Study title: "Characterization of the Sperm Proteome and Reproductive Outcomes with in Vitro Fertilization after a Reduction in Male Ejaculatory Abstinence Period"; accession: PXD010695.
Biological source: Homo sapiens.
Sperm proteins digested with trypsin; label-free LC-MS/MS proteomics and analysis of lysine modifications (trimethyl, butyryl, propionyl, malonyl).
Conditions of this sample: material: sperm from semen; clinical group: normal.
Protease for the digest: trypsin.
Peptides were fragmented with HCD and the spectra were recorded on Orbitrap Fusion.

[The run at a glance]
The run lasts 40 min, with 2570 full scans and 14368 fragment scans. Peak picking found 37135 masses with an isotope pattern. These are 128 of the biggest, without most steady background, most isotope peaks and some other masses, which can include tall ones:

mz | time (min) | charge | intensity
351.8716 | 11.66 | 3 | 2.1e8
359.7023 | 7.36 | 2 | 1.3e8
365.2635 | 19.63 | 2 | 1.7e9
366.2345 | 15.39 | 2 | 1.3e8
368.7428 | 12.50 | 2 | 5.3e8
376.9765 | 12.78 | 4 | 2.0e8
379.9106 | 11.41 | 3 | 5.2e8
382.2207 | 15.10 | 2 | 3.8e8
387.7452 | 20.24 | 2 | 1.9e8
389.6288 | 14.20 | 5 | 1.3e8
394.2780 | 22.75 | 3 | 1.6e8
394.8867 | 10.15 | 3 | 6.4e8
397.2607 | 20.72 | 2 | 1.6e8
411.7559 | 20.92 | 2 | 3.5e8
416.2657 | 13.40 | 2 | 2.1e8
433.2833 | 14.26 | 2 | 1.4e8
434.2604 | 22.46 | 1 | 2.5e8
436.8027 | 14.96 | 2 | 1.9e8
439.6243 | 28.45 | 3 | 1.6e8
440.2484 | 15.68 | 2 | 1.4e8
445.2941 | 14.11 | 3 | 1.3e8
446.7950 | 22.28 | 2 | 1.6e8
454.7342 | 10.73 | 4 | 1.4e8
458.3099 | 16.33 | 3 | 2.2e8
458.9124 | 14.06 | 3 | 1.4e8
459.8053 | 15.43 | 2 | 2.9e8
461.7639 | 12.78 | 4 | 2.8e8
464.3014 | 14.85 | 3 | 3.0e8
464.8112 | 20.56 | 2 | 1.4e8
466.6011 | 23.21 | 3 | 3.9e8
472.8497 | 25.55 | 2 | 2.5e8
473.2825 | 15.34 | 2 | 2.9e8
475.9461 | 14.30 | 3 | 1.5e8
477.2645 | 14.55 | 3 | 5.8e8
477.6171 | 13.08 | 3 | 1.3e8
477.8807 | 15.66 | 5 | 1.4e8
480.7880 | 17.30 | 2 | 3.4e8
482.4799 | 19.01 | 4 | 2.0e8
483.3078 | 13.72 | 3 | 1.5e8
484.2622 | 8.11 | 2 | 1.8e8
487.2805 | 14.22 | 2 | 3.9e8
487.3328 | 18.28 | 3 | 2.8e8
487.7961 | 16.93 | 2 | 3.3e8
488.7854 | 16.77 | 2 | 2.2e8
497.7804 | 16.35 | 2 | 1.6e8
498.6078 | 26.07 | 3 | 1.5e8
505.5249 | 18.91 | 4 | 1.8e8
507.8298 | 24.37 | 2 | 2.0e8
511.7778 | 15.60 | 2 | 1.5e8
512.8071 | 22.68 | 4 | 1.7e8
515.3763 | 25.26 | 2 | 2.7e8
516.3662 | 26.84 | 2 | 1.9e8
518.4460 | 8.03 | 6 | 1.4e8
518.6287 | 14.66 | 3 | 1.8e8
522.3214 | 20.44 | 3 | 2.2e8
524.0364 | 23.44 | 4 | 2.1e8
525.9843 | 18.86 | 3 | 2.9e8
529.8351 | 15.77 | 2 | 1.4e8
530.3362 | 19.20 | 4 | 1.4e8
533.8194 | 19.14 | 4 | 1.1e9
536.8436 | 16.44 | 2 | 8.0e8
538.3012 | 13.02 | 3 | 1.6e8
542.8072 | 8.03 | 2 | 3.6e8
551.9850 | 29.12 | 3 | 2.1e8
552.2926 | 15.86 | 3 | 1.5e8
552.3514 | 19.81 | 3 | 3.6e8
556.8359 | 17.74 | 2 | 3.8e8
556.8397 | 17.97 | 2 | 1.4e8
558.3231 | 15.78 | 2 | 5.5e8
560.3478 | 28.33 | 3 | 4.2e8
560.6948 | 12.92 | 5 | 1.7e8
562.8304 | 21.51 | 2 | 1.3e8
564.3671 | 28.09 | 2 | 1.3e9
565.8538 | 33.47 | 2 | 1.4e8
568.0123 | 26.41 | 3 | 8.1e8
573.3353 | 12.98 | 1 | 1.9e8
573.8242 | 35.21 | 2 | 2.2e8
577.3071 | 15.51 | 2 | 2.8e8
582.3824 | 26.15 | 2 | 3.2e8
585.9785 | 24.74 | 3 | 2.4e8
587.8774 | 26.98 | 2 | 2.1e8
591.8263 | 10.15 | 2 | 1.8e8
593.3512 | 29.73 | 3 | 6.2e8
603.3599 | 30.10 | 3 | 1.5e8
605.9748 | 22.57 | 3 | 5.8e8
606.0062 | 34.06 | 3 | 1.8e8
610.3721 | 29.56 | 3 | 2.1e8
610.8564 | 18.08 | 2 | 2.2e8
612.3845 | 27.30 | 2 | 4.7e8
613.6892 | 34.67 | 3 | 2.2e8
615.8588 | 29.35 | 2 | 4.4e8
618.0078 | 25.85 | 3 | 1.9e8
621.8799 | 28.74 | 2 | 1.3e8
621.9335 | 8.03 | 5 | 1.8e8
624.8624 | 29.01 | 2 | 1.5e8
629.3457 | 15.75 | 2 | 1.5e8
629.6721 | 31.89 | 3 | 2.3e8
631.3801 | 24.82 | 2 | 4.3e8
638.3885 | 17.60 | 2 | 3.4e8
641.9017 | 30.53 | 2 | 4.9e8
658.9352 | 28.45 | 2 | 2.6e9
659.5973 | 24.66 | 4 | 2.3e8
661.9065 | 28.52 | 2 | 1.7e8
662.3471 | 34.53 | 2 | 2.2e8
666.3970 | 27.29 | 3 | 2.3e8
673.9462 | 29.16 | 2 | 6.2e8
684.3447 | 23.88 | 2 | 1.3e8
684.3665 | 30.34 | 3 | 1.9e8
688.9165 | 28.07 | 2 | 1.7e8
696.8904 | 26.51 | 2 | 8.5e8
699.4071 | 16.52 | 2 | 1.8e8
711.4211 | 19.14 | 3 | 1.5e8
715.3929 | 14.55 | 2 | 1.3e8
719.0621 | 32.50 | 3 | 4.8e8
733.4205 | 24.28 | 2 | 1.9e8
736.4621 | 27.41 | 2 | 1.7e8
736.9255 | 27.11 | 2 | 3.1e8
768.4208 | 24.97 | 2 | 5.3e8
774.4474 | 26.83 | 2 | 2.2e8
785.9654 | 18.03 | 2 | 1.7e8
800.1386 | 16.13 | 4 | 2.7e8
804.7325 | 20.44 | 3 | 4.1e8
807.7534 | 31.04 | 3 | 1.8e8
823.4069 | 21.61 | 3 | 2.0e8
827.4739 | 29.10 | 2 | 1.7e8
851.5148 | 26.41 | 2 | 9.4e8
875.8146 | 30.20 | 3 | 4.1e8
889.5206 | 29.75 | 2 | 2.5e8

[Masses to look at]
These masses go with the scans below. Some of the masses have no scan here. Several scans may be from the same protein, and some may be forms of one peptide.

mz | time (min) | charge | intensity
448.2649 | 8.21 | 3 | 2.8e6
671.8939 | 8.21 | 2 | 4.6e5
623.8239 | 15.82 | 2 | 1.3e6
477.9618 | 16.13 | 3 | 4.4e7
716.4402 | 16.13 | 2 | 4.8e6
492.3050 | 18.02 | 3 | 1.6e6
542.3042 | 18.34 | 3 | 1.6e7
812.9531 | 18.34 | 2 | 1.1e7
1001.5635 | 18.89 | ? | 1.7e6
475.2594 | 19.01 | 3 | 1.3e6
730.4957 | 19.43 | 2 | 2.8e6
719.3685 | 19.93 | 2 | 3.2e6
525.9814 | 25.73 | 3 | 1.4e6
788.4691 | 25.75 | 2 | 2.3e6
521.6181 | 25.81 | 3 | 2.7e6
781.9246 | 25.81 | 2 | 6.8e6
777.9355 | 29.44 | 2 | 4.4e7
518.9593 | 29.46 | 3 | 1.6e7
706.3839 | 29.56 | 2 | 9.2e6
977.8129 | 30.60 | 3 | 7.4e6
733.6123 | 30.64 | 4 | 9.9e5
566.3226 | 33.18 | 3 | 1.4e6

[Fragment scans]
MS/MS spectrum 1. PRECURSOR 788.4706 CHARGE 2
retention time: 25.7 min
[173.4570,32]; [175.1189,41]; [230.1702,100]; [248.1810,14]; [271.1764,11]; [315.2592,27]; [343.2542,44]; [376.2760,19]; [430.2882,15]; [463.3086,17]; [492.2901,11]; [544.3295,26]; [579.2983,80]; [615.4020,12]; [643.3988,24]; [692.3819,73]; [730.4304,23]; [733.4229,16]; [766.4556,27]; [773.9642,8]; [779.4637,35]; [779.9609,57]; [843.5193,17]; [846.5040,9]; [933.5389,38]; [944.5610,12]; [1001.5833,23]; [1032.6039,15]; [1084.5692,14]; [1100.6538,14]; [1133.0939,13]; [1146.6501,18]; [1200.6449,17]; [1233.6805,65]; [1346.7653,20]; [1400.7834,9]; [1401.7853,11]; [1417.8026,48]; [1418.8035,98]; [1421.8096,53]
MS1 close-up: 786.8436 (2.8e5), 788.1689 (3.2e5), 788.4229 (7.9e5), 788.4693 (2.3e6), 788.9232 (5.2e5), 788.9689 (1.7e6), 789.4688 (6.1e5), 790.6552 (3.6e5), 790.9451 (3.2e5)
Best candidate: [+229.1629]-LSNVSLTGVSTIR (confidence 99%)
Fragment annotation: 175.1189 (y_1), 230.1702 (tag ion), 271.1764 (y_2-NH3), 315.2592 (a_1), 343.2542 (b_1), 430.2882 (b_2), 544.3295 (b_3), 615.4020 (a_4), 643.3988 (b_4), 730.4304 (b_5), 733.4229 (y_7), 779.4637 (precursor-H2O++), 779.9609 (precursor-NH3++), 843.5193 (b_6), 846.5040 (y_8), 933.5389 (y_9), 944.5610 (b_7), 1001.5833 (b_8), 1032.6039 (y_10), 1100.6538 (b_9), 1146.6501 (y_11), 1233.6805 (y_12)

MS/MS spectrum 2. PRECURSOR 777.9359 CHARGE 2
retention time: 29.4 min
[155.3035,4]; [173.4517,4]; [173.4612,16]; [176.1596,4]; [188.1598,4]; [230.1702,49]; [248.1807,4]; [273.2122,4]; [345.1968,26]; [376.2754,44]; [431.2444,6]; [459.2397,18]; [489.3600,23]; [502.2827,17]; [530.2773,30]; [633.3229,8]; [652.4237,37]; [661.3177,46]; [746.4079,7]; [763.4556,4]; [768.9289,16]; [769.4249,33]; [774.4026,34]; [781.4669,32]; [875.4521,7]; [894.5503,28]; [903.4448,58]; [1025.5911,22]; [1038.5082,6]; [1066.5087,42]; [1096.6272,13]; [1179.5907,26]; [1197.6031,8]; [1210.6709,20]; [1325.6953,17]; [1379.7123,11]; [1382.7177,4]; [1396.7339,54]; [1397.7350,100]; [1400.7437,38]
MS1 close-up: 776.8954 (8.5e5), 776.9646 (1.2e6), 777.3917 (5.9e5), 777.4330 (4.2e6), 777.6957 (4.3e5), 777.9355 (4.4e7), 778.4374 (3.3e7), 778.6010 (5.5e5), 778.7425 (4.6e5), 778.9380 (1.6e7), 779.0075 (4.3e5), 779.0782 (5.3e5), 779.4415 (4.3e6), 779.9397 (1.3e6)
Best candidate: [+229.1629]-DNAMLEYLK[+229.1629] (confidence 99%)
Fragment annotation: 230.1702 (tag ion), 345.1968 (b_1), 376.2754 (y_1), 431.2444 (a_2), 459.2397 (b_2), 489.3600 (y_2), 502.2827 (a_3), 530.2773 (b_3), 633.3229 (a_4), 652.4237 (y_3), 661.3177 (b_4), 746.4079 (a_5), 763.4556 (y_4-H2O), 768.9289 (precursor-H2O++), 769.4249 (precursor-NH3++), 774.4026 (b_5), 781.4669 (y_4), 875.4521 (a_6), 894.5503 (y_5), 903.4448 (b_6), 1025.5911 (y_6), 1038.5082 (a_7), 1066.5087 (b_7), 1096.6272 (y_7), 1179.5907 (b_8), 1210.6709 (y_8)

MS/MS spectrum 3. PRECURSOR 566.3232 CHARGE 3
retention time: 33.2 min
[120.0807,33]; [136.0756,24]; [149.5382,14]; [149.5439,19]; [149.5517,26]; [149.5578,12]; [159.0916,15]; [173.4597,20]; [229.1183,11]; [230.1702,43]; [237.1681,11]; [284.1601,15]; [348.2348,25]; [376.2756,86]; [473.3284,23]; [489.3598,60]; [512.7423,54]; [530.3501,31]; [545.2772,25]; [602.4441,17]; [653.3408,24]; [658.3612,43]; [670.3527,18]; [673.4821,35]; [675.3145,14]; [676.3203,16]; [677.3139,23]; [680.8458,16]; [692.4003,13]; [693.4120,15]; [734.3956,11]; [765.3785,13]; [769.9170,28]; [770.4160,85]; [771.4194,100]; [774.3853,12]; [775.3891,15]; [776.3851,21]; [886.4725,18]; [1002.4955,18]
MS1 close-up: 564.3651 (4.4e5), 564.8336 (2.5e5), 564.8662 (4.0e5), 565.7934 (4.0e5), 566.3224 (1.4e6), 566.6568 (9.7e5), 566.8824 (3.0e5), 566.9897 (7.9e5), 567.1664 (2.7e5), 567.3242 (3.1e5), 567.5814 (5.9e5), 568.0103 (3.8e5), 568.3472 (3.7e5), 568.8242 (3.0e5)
Best candidate: [+229.1629]-C[+57.0215]GPMVLDALIK[+229.1629] with a sodium ion in place of a proton (+21.982 Da) (unlocalised) (confidence 90%)
Fragment annotation: 230.1702 (tag ion), 376.2756 (y_1), 489.3598 (y_2), 602.4441 (y_3), 673.4821 (y_4), 675.3145 (b_4), 774.3853 (b_5)

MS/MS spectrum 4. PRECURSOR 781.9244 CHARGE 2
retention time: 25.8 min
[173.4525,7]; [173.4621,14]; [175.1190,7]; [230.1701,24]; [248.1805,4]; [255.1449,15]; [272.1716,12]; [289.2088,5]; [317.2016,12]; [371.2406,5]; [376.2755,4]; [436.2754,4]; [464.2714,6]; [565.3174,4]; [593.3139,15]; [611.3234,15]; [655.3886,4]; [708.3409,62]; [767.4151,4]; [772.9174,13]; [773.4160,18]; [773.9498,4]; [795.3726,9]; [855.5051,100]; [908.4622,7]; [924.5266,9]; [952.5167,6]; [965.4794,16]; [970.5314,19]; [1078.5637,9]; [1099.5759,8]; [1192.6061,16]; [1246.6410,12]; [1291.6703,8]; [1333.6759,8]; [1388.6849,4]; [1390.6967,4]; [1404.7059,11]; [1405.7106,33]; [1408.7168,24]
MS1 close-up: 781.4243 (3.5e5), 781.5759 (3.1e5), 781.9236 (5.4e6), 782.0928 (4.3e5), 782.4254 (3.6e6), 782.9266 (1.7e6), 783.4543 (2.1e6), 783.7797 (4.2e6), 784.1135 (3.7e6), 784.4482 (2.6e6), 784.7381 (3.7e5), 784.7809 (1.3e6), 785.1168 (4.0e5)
Best candidate: [+229.1629]-SFEN[+0.9840]SLGINVPR (confidence 99%)
Fragment annotation: 175.1190 (y_1), 230.1701 (tag ion), 255.1449 (y_2-NH3), 272.1716 (y_2), 289.2088 (a_1), 317.2016 (b_1), 371.2406 (y_3), 436.2754 (a_2), 464.2714 (b_2), 565.3174 (a_3), 593.3139 (b_3), 655.3886 (y_6), 708.3409 (b_4), 772.9174 (precursor-H2O++), 773.4160 (precursor-NH3++), 795.3726 (b_5), 855.5051 (y_8), 908.4622 (b_6), 952.5167 (y_9-H2O), 965.4794 (b_7), 970.5314 (y_9), 1078.5637 (b_8), 1099.5759 (y_10), 1192.6061 (b_9), 1246.6410 (y_11), 1291.6703 (b_10)

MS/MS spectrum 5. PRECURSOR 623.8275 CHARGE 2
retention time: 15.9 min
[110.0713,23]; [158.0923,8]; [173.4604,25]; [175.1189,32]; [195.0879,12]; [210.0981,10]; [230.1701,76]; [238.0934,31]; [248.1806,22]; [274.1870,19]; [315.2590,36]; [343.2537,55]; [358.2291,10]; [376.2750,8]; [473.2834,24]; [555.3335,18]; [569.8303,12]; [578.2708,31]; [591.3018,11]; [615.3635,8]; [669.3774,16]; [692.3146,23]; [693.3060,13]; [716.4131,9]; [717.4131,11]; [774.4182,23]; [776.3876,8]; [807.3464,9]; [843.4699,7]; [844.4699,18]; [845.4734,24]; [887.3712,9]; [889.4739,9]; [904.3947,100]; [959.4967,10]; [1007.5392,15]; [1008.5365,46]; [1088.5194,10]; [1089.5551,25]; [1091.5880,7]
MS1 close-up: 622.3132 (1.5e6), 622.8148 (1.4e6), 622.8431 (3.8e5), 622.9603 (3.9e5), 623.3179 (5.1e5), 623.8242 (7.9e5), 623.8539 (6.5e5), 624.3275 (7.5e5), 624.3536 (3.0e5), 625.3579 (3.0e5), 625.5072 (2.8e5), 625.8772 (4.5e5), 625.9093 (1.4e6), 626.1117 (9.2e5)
Best candidate: [+229.1629]-IPN[+0.9840]NC[+57.0215]SGVR (confidence 95%)
Fragment annotation: 158.0923 (y_1-NH3), 175.1189 (y_1), 230.1701 (tag ion), 274.1870 (y_2), 315.2590 (a_1), 343.2537 (b_1), 555.3335 (b_3), 578.2708 (y_5), 669.3774 (b_4), 692.3146 (y_6), 807.3464 (y_7), 887.3712 (y_8-NH3), 904.3947 (y_8)

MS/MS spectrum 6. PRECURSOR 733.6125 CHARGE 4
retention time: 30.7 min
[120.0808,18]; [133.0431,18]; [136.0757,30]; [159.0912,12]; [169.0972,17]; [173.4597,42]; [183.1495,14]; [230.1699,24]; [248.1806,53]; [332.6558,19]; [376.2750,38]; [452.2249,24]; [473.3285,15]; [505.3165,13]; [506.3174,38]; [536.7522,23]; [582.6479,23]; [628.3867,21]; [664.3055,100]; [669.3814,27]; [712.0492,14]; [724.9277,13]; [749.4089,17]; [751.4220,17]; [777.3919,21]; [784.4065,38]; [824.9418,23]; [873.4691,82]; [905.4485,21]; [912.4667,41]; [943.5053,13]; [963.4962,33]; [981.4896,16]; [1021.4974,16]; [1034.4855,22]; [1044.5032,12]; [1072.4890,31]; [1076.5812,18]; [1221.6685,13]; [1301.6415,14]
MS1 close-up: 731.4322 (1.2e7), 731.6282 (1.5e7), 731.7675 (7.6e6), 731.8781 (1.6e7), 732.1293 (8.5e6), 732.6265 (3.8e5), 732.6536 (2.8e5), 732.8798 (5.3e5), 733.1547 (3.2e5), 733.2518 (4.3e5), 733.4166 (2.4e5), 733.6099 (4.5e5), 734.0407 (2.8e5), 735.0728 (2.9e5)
Best candidate: [+229.1629]-YIYDQC[+57.0215]PAVAGYGPIEQLPDYNR (confidence 99%)
Fragment annotation: 133.0431 (imm C(cam)), 136.0757 (imm Y), 169.0972 (PA internal), 230.1699 (tag ion), 332.6558 (y_5++), 452.2249 (y_3), 506.3174 (b_2), 664.3055 (y_5), 669.3814 (b_3), 777.3919 (y_6), 784.4065 (b_4), 905.4485 (y_7), 912.4667 (b_5), 1034.4855 (y_8), 1044.5032 (a_6), 1072.4890 (b_6), 1301.6415 (y_11)

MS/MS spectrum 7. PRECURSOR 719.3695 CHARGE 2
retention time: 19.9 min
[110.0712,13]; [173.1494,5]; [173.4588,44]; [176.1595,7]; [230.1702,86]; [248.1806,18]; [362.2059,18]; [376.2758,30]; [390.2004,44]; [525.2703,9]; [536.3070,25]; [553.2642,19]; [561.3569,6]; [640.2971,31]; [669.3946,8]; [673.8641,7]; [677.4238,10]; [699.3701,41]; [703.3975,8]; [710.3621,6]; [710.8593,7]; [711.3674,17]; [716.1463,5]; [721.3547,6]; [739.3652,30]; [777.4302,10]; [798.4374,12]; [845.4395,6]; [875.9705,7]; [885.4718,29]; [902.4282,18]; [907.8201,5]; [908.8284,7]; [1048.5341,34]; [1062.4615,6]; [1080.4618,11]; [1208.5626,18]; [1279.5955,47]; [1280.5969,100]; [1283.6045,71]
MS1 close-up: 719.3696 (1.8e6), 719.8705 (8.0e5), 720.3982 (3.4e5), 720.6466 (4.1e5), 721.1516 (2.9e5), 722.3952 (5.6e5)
Best candidate: [+229.1629]-C[+57.0215]YSVYC[+57.0215]K[+229.1629] (confidence 99%)
Fragment annotation: 230.1702 (tag ion), 362.2059 (a_1), 376.2758 (y_1), 390.2004 (b_1), 525.2703 (a_2), 536.3070 (y_2), 553.2642 (b_2), 640.2971 (b_3), 699.3701 (y_3), 710.3621 (precursor-H2O++), 710.8593 (precursor-NH3++), 711.3674 (a_4), 721.3547 (b_4-H2O), 739.3652 (b_4), 798.4374 (y_4), 885.4718 (y_5), 902.4282 (b_5), 1048.5341 (y_6), 1062.4615 (b_6)

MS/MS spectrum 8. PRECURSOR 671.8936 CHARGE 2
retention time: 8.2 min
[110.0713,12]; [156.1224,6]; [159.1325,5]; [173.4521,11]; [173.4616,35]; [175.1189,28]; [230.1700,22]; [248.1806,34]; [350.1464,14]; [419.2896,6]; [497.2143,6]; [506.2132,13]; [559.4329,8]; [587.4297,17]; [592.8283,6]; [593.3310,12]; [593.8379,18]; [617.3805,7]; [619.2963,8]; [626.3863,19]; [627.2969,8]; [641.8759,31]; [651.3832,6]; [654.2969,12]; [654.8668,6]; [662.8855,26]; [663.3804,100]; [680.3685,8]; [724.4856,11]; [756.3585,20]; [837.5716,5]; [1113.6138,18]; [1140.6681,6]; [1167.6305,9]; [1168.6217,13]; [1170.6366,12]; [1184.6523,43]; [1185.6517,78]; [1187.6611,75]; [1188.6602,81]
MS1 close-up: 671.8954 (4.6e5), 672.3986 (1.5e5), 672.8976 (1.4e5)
Best candidate: [+229.1629]-K[+229.1629]HIGNC[+57.0215]R (confidence 95%)
Fragment annotation: 110.0713 (imm H), 175.1189 (y_1), 230.1700 (tag ion), 506.2132 (y_4), 559.4329 (a_1), 587.4297 (b_1), 619.2963 (y_5), 662.8855 (precursor-H2O++), 663.3804 (precursor-NH3++), 724.4856 (b_2), 756.3585 (y_6), 837.5716 (b_3)

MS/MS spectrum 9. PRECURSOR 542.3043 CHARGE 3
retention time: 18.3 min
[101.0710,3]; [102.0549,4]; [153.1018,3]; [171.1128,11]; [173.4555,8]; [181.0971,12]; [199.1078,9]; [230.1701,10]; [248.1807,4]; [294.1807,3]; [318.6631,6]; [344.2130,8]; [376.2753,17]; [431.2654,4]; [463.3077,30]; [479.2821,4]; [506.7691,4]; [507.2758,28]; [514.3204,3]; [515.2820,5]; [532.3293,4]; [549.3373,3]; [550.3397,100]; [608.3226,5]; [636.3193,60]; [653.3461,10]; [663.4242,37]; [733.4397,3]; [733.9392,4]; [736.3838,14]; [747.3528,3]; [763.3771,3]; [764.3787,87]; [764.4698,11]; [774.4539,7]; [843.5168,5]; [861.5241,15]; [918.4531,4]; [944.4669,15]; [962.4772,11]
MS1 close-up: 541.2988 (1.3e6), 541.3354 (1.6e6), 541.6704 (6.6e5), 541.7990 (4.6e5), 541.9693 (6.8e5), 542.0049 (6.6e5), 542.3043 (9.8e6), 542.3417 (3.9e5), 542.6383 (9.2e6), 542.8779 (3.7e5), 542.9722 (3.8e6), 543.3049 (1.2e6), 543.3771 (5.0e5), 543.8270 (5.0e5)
Best candidate: [+229.1629]-NYEQPTISSK[+229.1629] (confidence 99%)
Fragment annotation: 101.0710 (imm Q), 102.0549 (imm E), 171.1128 (PT-CO internal), 181.0971 (PT-H2O internal), 199.1078 (PT internal), 230.1701 (tag ion), 344.2130 (b_1), 376.2753 (y_1), 431.2654 (y_6++), 463.3077 (y_2), 479.2821 (a_2), 507.2758 (b_2), 532.3293 (y_3-H2O), 550.3397 (y_3), 608.3226 (a_3), 636.3193 (b_3), 663.4242 (y_4), 736.3838 (a_4), 747.3528 (b_4-NH3), 764.3787 (b_4), 764.4698 (y_5), 843.5168 (y_6-H2O), 861.5241 (y_6), 944.4669 (b_6-H2O), 962.4772 (b_6)

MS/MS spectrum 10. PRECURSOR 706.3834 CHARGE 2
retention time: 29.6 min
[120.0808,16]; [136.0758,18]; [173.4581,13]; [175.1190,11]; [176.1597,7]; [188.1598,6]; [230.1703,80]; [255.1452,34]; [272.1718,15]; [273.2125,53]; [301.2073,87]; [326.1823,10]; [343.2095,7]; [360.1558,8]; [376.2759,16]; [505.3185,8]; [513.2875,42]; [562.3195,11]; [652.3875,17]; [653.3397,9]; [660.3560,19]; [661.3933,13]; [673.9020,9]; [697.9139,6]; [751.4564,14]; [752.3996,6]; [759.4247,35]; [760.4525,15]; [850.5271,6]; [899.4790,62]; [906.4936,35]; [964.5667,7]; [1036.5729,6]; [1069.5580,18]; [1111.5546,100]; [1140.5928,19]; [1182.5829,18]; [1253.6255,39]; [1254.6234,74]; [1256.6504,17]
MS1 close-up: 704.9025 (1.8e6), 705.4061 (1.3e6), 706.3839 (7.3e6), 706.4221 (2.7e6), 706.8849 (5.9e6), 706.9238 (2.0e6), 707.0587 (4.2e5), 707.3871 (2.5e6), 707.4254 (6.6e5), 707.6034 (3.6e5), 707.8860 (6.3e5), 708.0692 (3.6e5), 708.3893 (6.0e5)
Best candidate: [+229.1629]-APDFVFYAPR (confidence 99%)
Fragment annotation: 120.0808 (imm F), 136.0758 (imm Y), 175.1190 (y_1), 230.1703 (tag ion), 255.1452 (y_2-NH3), 272.1718 (y_2), 273.2125 (a_1), 301.2073 (b_1), 326.1823 (y_3-NH3), 343.2095 (y_3), 360.1558 (PDF internal), 513.2875 (b_3), 653.3397 (y_5), 660.3560 (b_4), 759.4247 (b_5), 899.4790 (y_7), 906.4936 (b_6), 1069.5580 (b_7), 1111.5546 (y_9), 1140.5928 (b_8)
Likely co-fragmented peptide: [+229.1629]-AFNVVFEK[+229.1629], 2+, precursor 706.42. Ions: 376.2759 (y_1), 505.3185 (y_2), 562.3195 (b_3), 652.3875 (y_3), 751.4564 (y_4), 760.4525 (b_5), 850.5271 (y_5), 964.5667 (y_6), 1036.5729 (b_7)

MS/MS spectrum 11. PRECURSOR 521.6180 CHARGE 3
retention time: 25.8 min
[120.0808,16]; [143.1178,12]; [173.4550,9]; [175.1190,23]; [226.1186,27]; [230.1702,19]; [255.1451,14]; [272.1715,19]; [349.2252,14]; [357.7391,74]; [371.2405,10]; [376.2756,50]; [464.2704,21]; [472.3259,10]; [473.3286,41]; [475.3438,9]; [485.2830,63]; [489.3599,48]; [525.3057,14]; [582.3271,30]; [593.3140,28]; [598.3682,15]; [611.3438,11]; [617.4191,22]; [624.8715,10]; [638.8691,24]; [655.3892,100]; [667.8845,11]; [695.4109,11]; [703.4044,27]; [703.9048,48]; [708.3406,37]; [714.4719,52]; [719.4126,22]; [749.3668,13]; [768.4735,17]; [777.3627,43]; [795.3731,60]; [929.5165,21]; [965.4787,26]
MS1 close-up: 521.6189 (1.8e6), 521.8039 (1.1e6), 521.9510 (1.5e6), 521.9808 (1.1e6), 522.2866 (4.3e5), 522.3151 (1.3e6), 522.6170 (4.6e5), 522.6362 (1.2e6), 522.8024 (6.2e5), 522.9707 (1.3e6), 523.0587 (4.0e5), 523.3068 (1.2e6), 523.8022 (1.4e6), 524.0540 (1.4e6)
The same neutral mass as scan 4, in a different charge state and at about the same time. Recurring here: scan 4's b_3, b_4, b_5, b_7, y_1, y_2, y_3 and y_6.
Best candidate: [+229.1629]-SFEN[+0.9840]SLGINVPR (confidence 99%)
Fragment annotation: 120.0808 (imm F), 175.1190 (y_1), 230.1702 (tag ion), 255.1451 (y_2-NH3), 272.1715 (y_2), 371.2405 (y_3), 464.2704 (b_2), 485.2830 (y_4), 593.3140 (b_3), 598.3682 (y_5), 655.3892 (y_6), 708.3406 (b_4), 768.4735 (y_7), 777.3627 (b_5-H2O), 795.3731 (b_5), 965.4787 (b_7)

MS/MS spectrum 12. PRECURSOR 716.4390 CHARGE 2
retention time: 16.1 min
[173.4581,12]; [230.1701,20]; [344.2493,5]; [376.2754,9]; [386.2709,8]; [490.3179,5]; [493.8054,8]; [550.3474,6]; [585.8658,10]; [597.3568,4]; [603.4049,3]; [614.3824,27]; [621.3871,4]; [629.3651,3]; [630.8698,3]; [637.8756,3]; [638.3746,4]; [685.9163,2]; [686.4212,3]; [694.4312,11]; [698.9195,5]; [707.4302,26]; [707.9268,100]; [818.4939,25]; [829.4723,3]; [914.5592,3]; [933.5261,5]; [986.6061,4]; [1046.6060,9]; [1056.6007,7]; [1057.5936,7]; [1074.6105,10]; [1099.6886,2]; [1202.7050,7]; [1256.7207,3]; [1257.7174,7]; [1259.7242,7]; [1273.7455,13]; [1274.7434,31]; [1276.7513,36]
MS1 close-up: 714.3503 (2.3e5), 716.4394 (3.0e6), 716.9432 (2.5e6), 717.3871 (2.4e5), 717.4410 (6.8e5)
Best candidate: [+229.1629]-RIDTNLNK[+229.1629] (confidence 99%)
Fragment annotation: 230.1701 (tag ion), 376.2754 (y_1), 386.2709 (b_1), 490.3179 (y_2), 597.3568 (b_3-NH3), 603.4049 (y_3), 614.3824 (b_3), 707.4302 (precursor-H2O++), 707.9268 (precursor-NH3++), 818.4939 (y_5), 829.4723 (b_5), 933.5261 (y_6), 1046.6060 (y_7), 1056.6007 (b_7)

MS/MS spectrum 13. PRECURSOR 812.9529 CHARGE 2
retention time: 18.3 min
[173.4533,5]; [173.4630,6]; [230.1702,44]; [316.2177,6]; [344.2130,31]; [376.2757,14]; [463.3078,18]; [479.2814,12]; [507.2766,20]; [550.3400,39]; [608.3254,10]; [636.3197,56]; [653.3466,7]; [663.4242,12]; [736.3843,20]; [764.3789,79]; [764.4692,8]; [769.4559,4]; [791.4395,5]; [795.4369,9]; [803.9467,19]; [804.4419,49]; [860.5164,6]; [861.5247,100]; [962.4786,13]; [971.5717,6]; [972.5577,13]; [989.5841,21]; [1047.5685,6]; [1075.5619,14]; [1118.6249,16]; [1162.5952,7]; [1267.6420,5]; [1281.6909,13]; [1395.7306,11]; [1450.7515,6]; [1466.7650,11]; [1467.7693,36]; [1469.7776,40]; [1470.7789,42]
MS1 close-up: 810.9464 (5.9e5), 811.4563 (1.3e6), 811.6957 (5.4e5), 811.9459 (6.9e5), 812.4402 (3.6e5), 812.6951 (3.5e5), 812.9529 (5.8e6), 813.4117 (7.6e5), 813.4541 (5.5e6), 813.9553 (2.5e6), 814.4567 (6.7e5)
The same neutral mass as scan 9, in a different charge state and at about the same time. The peaks in common include that scan's b_4, b_6, y_1, y_2, y_3, y_4, y_5 and y_6.
Best candidate: [+229.1629]-NYEQPTISSK[+229.1629] (confidence 99%)
Fragment annotation: 230.1702 (tag ion), 316.2177 (a_1), 344.2130 (b_1), 376.2757 (y_1), 463.3078 (y_2), 479.2814 (a_2), 507.2766 (b_2), 550.3400 (y_3), 608.3254 (a_3), 636.3197 (b_3), 663.4242 (y_4), 736.3843 (a_4), 764.3789 (b_4), 764.4692 (y_5), 803.9467 (precursor-H2O++), 804.4419 (precursor-NH3++), 861.5247 (y_6), 962.4786 (b_6), 971.5717 (y_7-H2O), 972.5577 (y_7-NH3), 989.5841 (y_7), 1047.5685 (a_7), 1075.5619 (b_7), 1118.6249 (y_8), 1162.5952 (b_8), 1281.6909 (y_9)

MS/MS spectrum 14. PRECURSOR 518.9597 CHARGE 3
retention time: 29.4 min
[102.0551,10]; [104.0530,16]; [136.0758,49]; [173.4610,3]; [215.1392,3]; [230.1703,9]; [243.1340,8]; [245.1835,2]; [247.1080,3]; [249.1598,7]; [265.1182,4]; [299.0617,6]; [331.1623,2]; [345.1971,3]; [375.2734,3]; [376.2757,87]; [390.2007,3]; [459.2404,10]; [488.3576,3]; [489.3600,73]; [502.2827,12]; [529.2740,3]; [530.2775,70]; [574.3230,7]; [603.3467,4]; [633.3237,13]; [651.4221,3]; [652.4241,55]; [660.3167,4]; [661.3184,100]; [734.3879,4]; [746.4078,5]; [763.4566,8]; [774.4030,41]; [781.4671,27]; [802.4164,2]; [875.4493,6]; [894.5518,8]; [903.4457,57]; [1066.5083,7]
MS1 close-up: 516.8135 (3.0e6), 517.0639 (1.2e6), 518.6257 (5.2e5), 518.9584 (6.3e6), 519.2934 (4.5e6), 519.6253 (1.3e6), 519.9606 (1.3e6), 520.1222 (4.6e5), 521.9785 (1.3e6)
Same neutral mass as scan 2, in a different charge state and at about the same time. The peaks in common include scan 2's b_5, b_6, b_7, y_1, y_2, y_3, y_4 and y_5.
Best candidate: [+229.1629]-DNAMLEYLK[+229.1629] (confidence 99%)
Fragment annotation: 102.0551 (imm E), 104.0530 (imm M), 136.0758 (imm Y), 215.1392 (LE-CO internal), 230.1703 (tag ion), 243.1340 (LE internal), 245.1835 (y_2++), 345.1971 (b_1), 376.2757 (y_1), 459.2404 (b_2), 489.3600 (y_2), 502.2827 (a_3), 530.2775 (b_3), 633.3237 (a_4), 652.4241 (y_3), 661.3184 (b_4), 746.4078 (a_5), 763.4566 (y_4-H2O), 774.4030 (b_5), 781.4671 (y_4), 875.4493 (a_6), 894.5518 (y_5), 903.4457 (b_6), 1066.5083 (b_7)

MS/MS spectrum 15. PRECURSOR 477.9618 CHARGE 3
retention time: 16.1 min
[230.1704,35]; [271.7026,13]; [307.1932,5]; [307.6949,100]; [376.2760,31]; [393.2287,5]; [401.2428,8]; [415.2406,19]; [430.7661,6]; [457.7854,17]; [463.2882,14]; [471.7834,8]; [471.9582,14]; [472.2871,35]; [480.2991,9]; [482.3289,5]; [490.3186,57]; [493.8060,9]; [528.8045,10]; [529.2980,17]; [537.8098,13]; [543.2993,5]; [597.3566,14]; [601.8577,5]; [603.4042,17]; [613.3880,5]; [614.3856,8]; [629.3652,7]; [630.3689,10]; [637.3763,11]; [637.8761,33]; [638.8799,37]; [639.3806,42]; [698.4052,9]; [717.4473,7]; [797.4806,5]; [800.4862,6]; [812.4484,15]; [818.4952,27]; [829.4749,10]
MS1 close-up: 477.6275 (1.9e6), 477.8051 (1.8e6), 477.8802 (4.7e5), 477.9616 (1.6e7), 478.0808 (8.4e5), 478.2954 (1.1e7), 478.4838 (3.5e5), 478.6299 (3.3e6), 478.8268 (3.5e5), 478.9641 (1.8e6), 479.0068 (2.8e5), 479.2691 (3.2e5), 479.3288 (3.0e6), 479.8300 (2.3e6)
The same neutral mass as scan 12, in a different charge state and at about the same time. The peaks in common include scan 12's b_3, b_5, y_1, y_2, y_3 and y_5.
Best candidate: [+229.1629]-RIDTNLNK[+229.1629] (confidence 99%)
Fragment annotation: 230.1704 (tag ion), 307.6949 (b_3++), 376.2760 (y_1), 415.2406 (b_5++), 471.7834 (b_6++), 471.9582 (precursor-H2O+++), 472.2871 (precursor-NH3+++), 482.3289 (b_2-NH3), 490.3186 (y_2), 528.8045 (b_7++), 597.3566 (b_3-NH3), 603.4042 (y_3), 614.3856 (b_3), 698.4052 (b_4-NH3), 717.4473 (y_4), 800.4862 (y_5-H2O), 812.4484 (b_5-NH3), 818.4952 (y_5), 829.4749 (b_5)

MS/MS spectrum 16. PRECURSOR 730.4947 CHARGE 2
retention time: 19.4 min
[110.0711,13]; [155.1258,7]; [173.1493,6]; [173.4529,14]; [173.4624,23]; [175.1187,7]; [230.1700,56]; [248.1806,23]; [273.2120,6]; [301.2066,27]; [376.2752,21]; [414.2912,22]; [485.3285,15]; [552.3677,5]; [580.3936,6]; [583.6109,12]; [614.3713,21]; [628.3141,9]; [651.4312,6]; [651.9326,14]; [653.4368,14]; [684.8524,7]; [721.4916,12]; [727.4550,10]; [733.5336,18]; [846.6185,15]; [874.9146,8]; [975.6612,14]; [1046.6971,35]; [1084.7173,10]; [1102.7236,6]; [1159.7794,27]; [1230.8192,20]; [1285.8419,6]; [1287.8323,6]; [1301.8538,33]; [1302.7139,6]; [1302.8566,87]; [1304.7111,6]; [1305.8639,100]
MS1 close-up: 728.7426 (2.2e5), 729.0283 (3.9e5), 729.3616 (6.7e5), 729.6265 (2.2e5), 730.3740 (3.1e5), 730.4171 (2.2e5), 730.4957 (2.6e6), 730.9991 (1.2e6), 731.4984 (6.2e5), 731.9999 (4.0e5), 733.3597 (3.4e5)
Best candidate: [+229.1629]-AIAEIK[+229.1629]K[+229.1629] (confidence 80%) / [+229.1629]-ALAEIK[+229.1629]K[+229.1629] (confidence 15%)
Fragment annotation for the first candidate: 230.1700 (tag ion), 273.2120 (a_1), 301.2066 (b_1), 376.2752 (y_1), 414.2912 (b_2), 485.3285 (b_3), 580.3936 (y_6++), 614.3713 (b_4), 721.4916 (precursor-H2O++), 727.4550 (b_5), 733.5336 (y_2), 846.6185 (y_3), 975.6612 (y_4), 1046.6971 (y_5), 1084.7173 (b_6), 1159.7794 (y_6)

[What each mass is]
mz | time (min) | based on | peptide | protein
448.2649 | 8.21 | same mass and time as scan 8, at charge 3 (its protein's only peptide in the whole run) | [+229.1629]-K[+229.1629]HIGNC[+57.0215]R | HINT3 (rests on one peptide)
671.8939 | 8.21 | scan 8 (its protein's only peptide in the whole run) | [+229.1629]-K[+229.1629]HIGNC[+57.0215]R | HINT3 (rests on one peptide)
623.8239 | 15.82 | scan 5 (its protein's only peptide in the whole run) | [+229.1629]-IPN[+0.9840]NC[+57.0215]SGVR | PRKD1 (or a close relative) (rests on one peptide)
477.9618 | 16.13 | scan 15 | [+229.1629]-RIDTNLNK[+229.1629] | SDHB
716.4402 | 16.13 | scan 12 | [+229.1629]-RIDTNLNK[+229.1629] | SDHB
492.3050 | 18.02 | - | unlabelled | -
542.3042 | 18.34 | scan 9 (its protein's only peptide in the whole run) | [+229.1629]-NYEQPTISSK[+229.1629] | SPATA6 (rests on one peptide)
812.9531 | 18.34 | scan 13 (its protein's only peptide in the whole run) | [+229.1629]-NYEQPTISSK[+229.1629] | SPATA6 (rests on one peptide)
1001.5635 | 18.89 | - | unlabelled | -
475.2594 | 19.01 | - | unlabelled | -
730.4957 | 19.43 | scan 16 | [+229.1629]-AIAEIK[+229.1629]K[+229.1629] (I or L uncertain) | SDHB (or a close relative)
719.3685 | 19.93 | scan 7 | [+229.1629]-C[+57.0215]YSVYC[+57.0215]K[+229.1629] | HMGCS1
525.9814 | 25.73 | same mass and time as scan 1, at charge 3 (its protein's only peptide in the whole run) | [+229.1629]-LSNVSLTGVSTIR | PRKD1 (rests on one peptide)
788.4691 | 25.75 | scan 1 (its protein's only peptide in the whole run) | [+229.1629]-LSNVSLTGVSTIR | PRKD1 (rests on one peptide)
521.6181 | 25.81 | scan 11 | [+229.1629]-SFEN[+0.9840]SLGINVPR | UGP2
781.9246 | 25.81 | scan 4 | [+229.1629]-SFEN[+0.9840]SLGINVPR | UGP2
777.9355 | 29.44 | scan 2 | [+229.1629]-DNAMLEYLK[+229.1629] | EZR
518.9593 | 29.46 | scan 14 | [+229.1629]-DNAMLEYLK[+229.1629] | EZR
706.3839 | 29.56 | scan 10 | [+229.1629]-APDFVFYAPR | EZR (or a close relative)
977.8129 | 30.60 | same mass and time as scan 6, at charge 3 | [+229.1629]-YIYDQC[+57.0215]PAVAGYGPIEQLPDYNR | UQCRC1
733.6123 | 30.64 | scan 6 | [+229.1629]-YIYDQC[+57.0215]PAVAGYGPIEQLPDYNR | UQCRC1
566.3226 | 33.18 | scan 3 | [+229.1629]-C[+57.0215]GPMVLDALIK[+229.1629] with a sodium ion in place of a proton (+21.982 Da); the site is not settled | SDHB

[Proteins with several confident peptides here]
- Scans 1 and 5: 2 peptides of Serine/threonine-protein kinase D1 (PRKD1, Q15139). These scans cover residues 192-200 and 204-216 of its 912 residues. 1 of the peptides could also come from a close relative.
- Scans 2, 10 and 14: 2 peptides of Ezrin (EZR, P15311). These scans cover residues 185-193 and 264-273 of its 586 residues. 1 of the peptides could also come from a close relative.
- Scans 3, 12, 15 and 16: 3 peptides of Succinate dehydrogenase [ubiquinone] iron-sulfur subunit, mitochondrial (SDHB, P21912). These scans cover residues 68-78, 116-123 and 262-268 of its 280 residues. 1 of the peptides could also come from a close relative.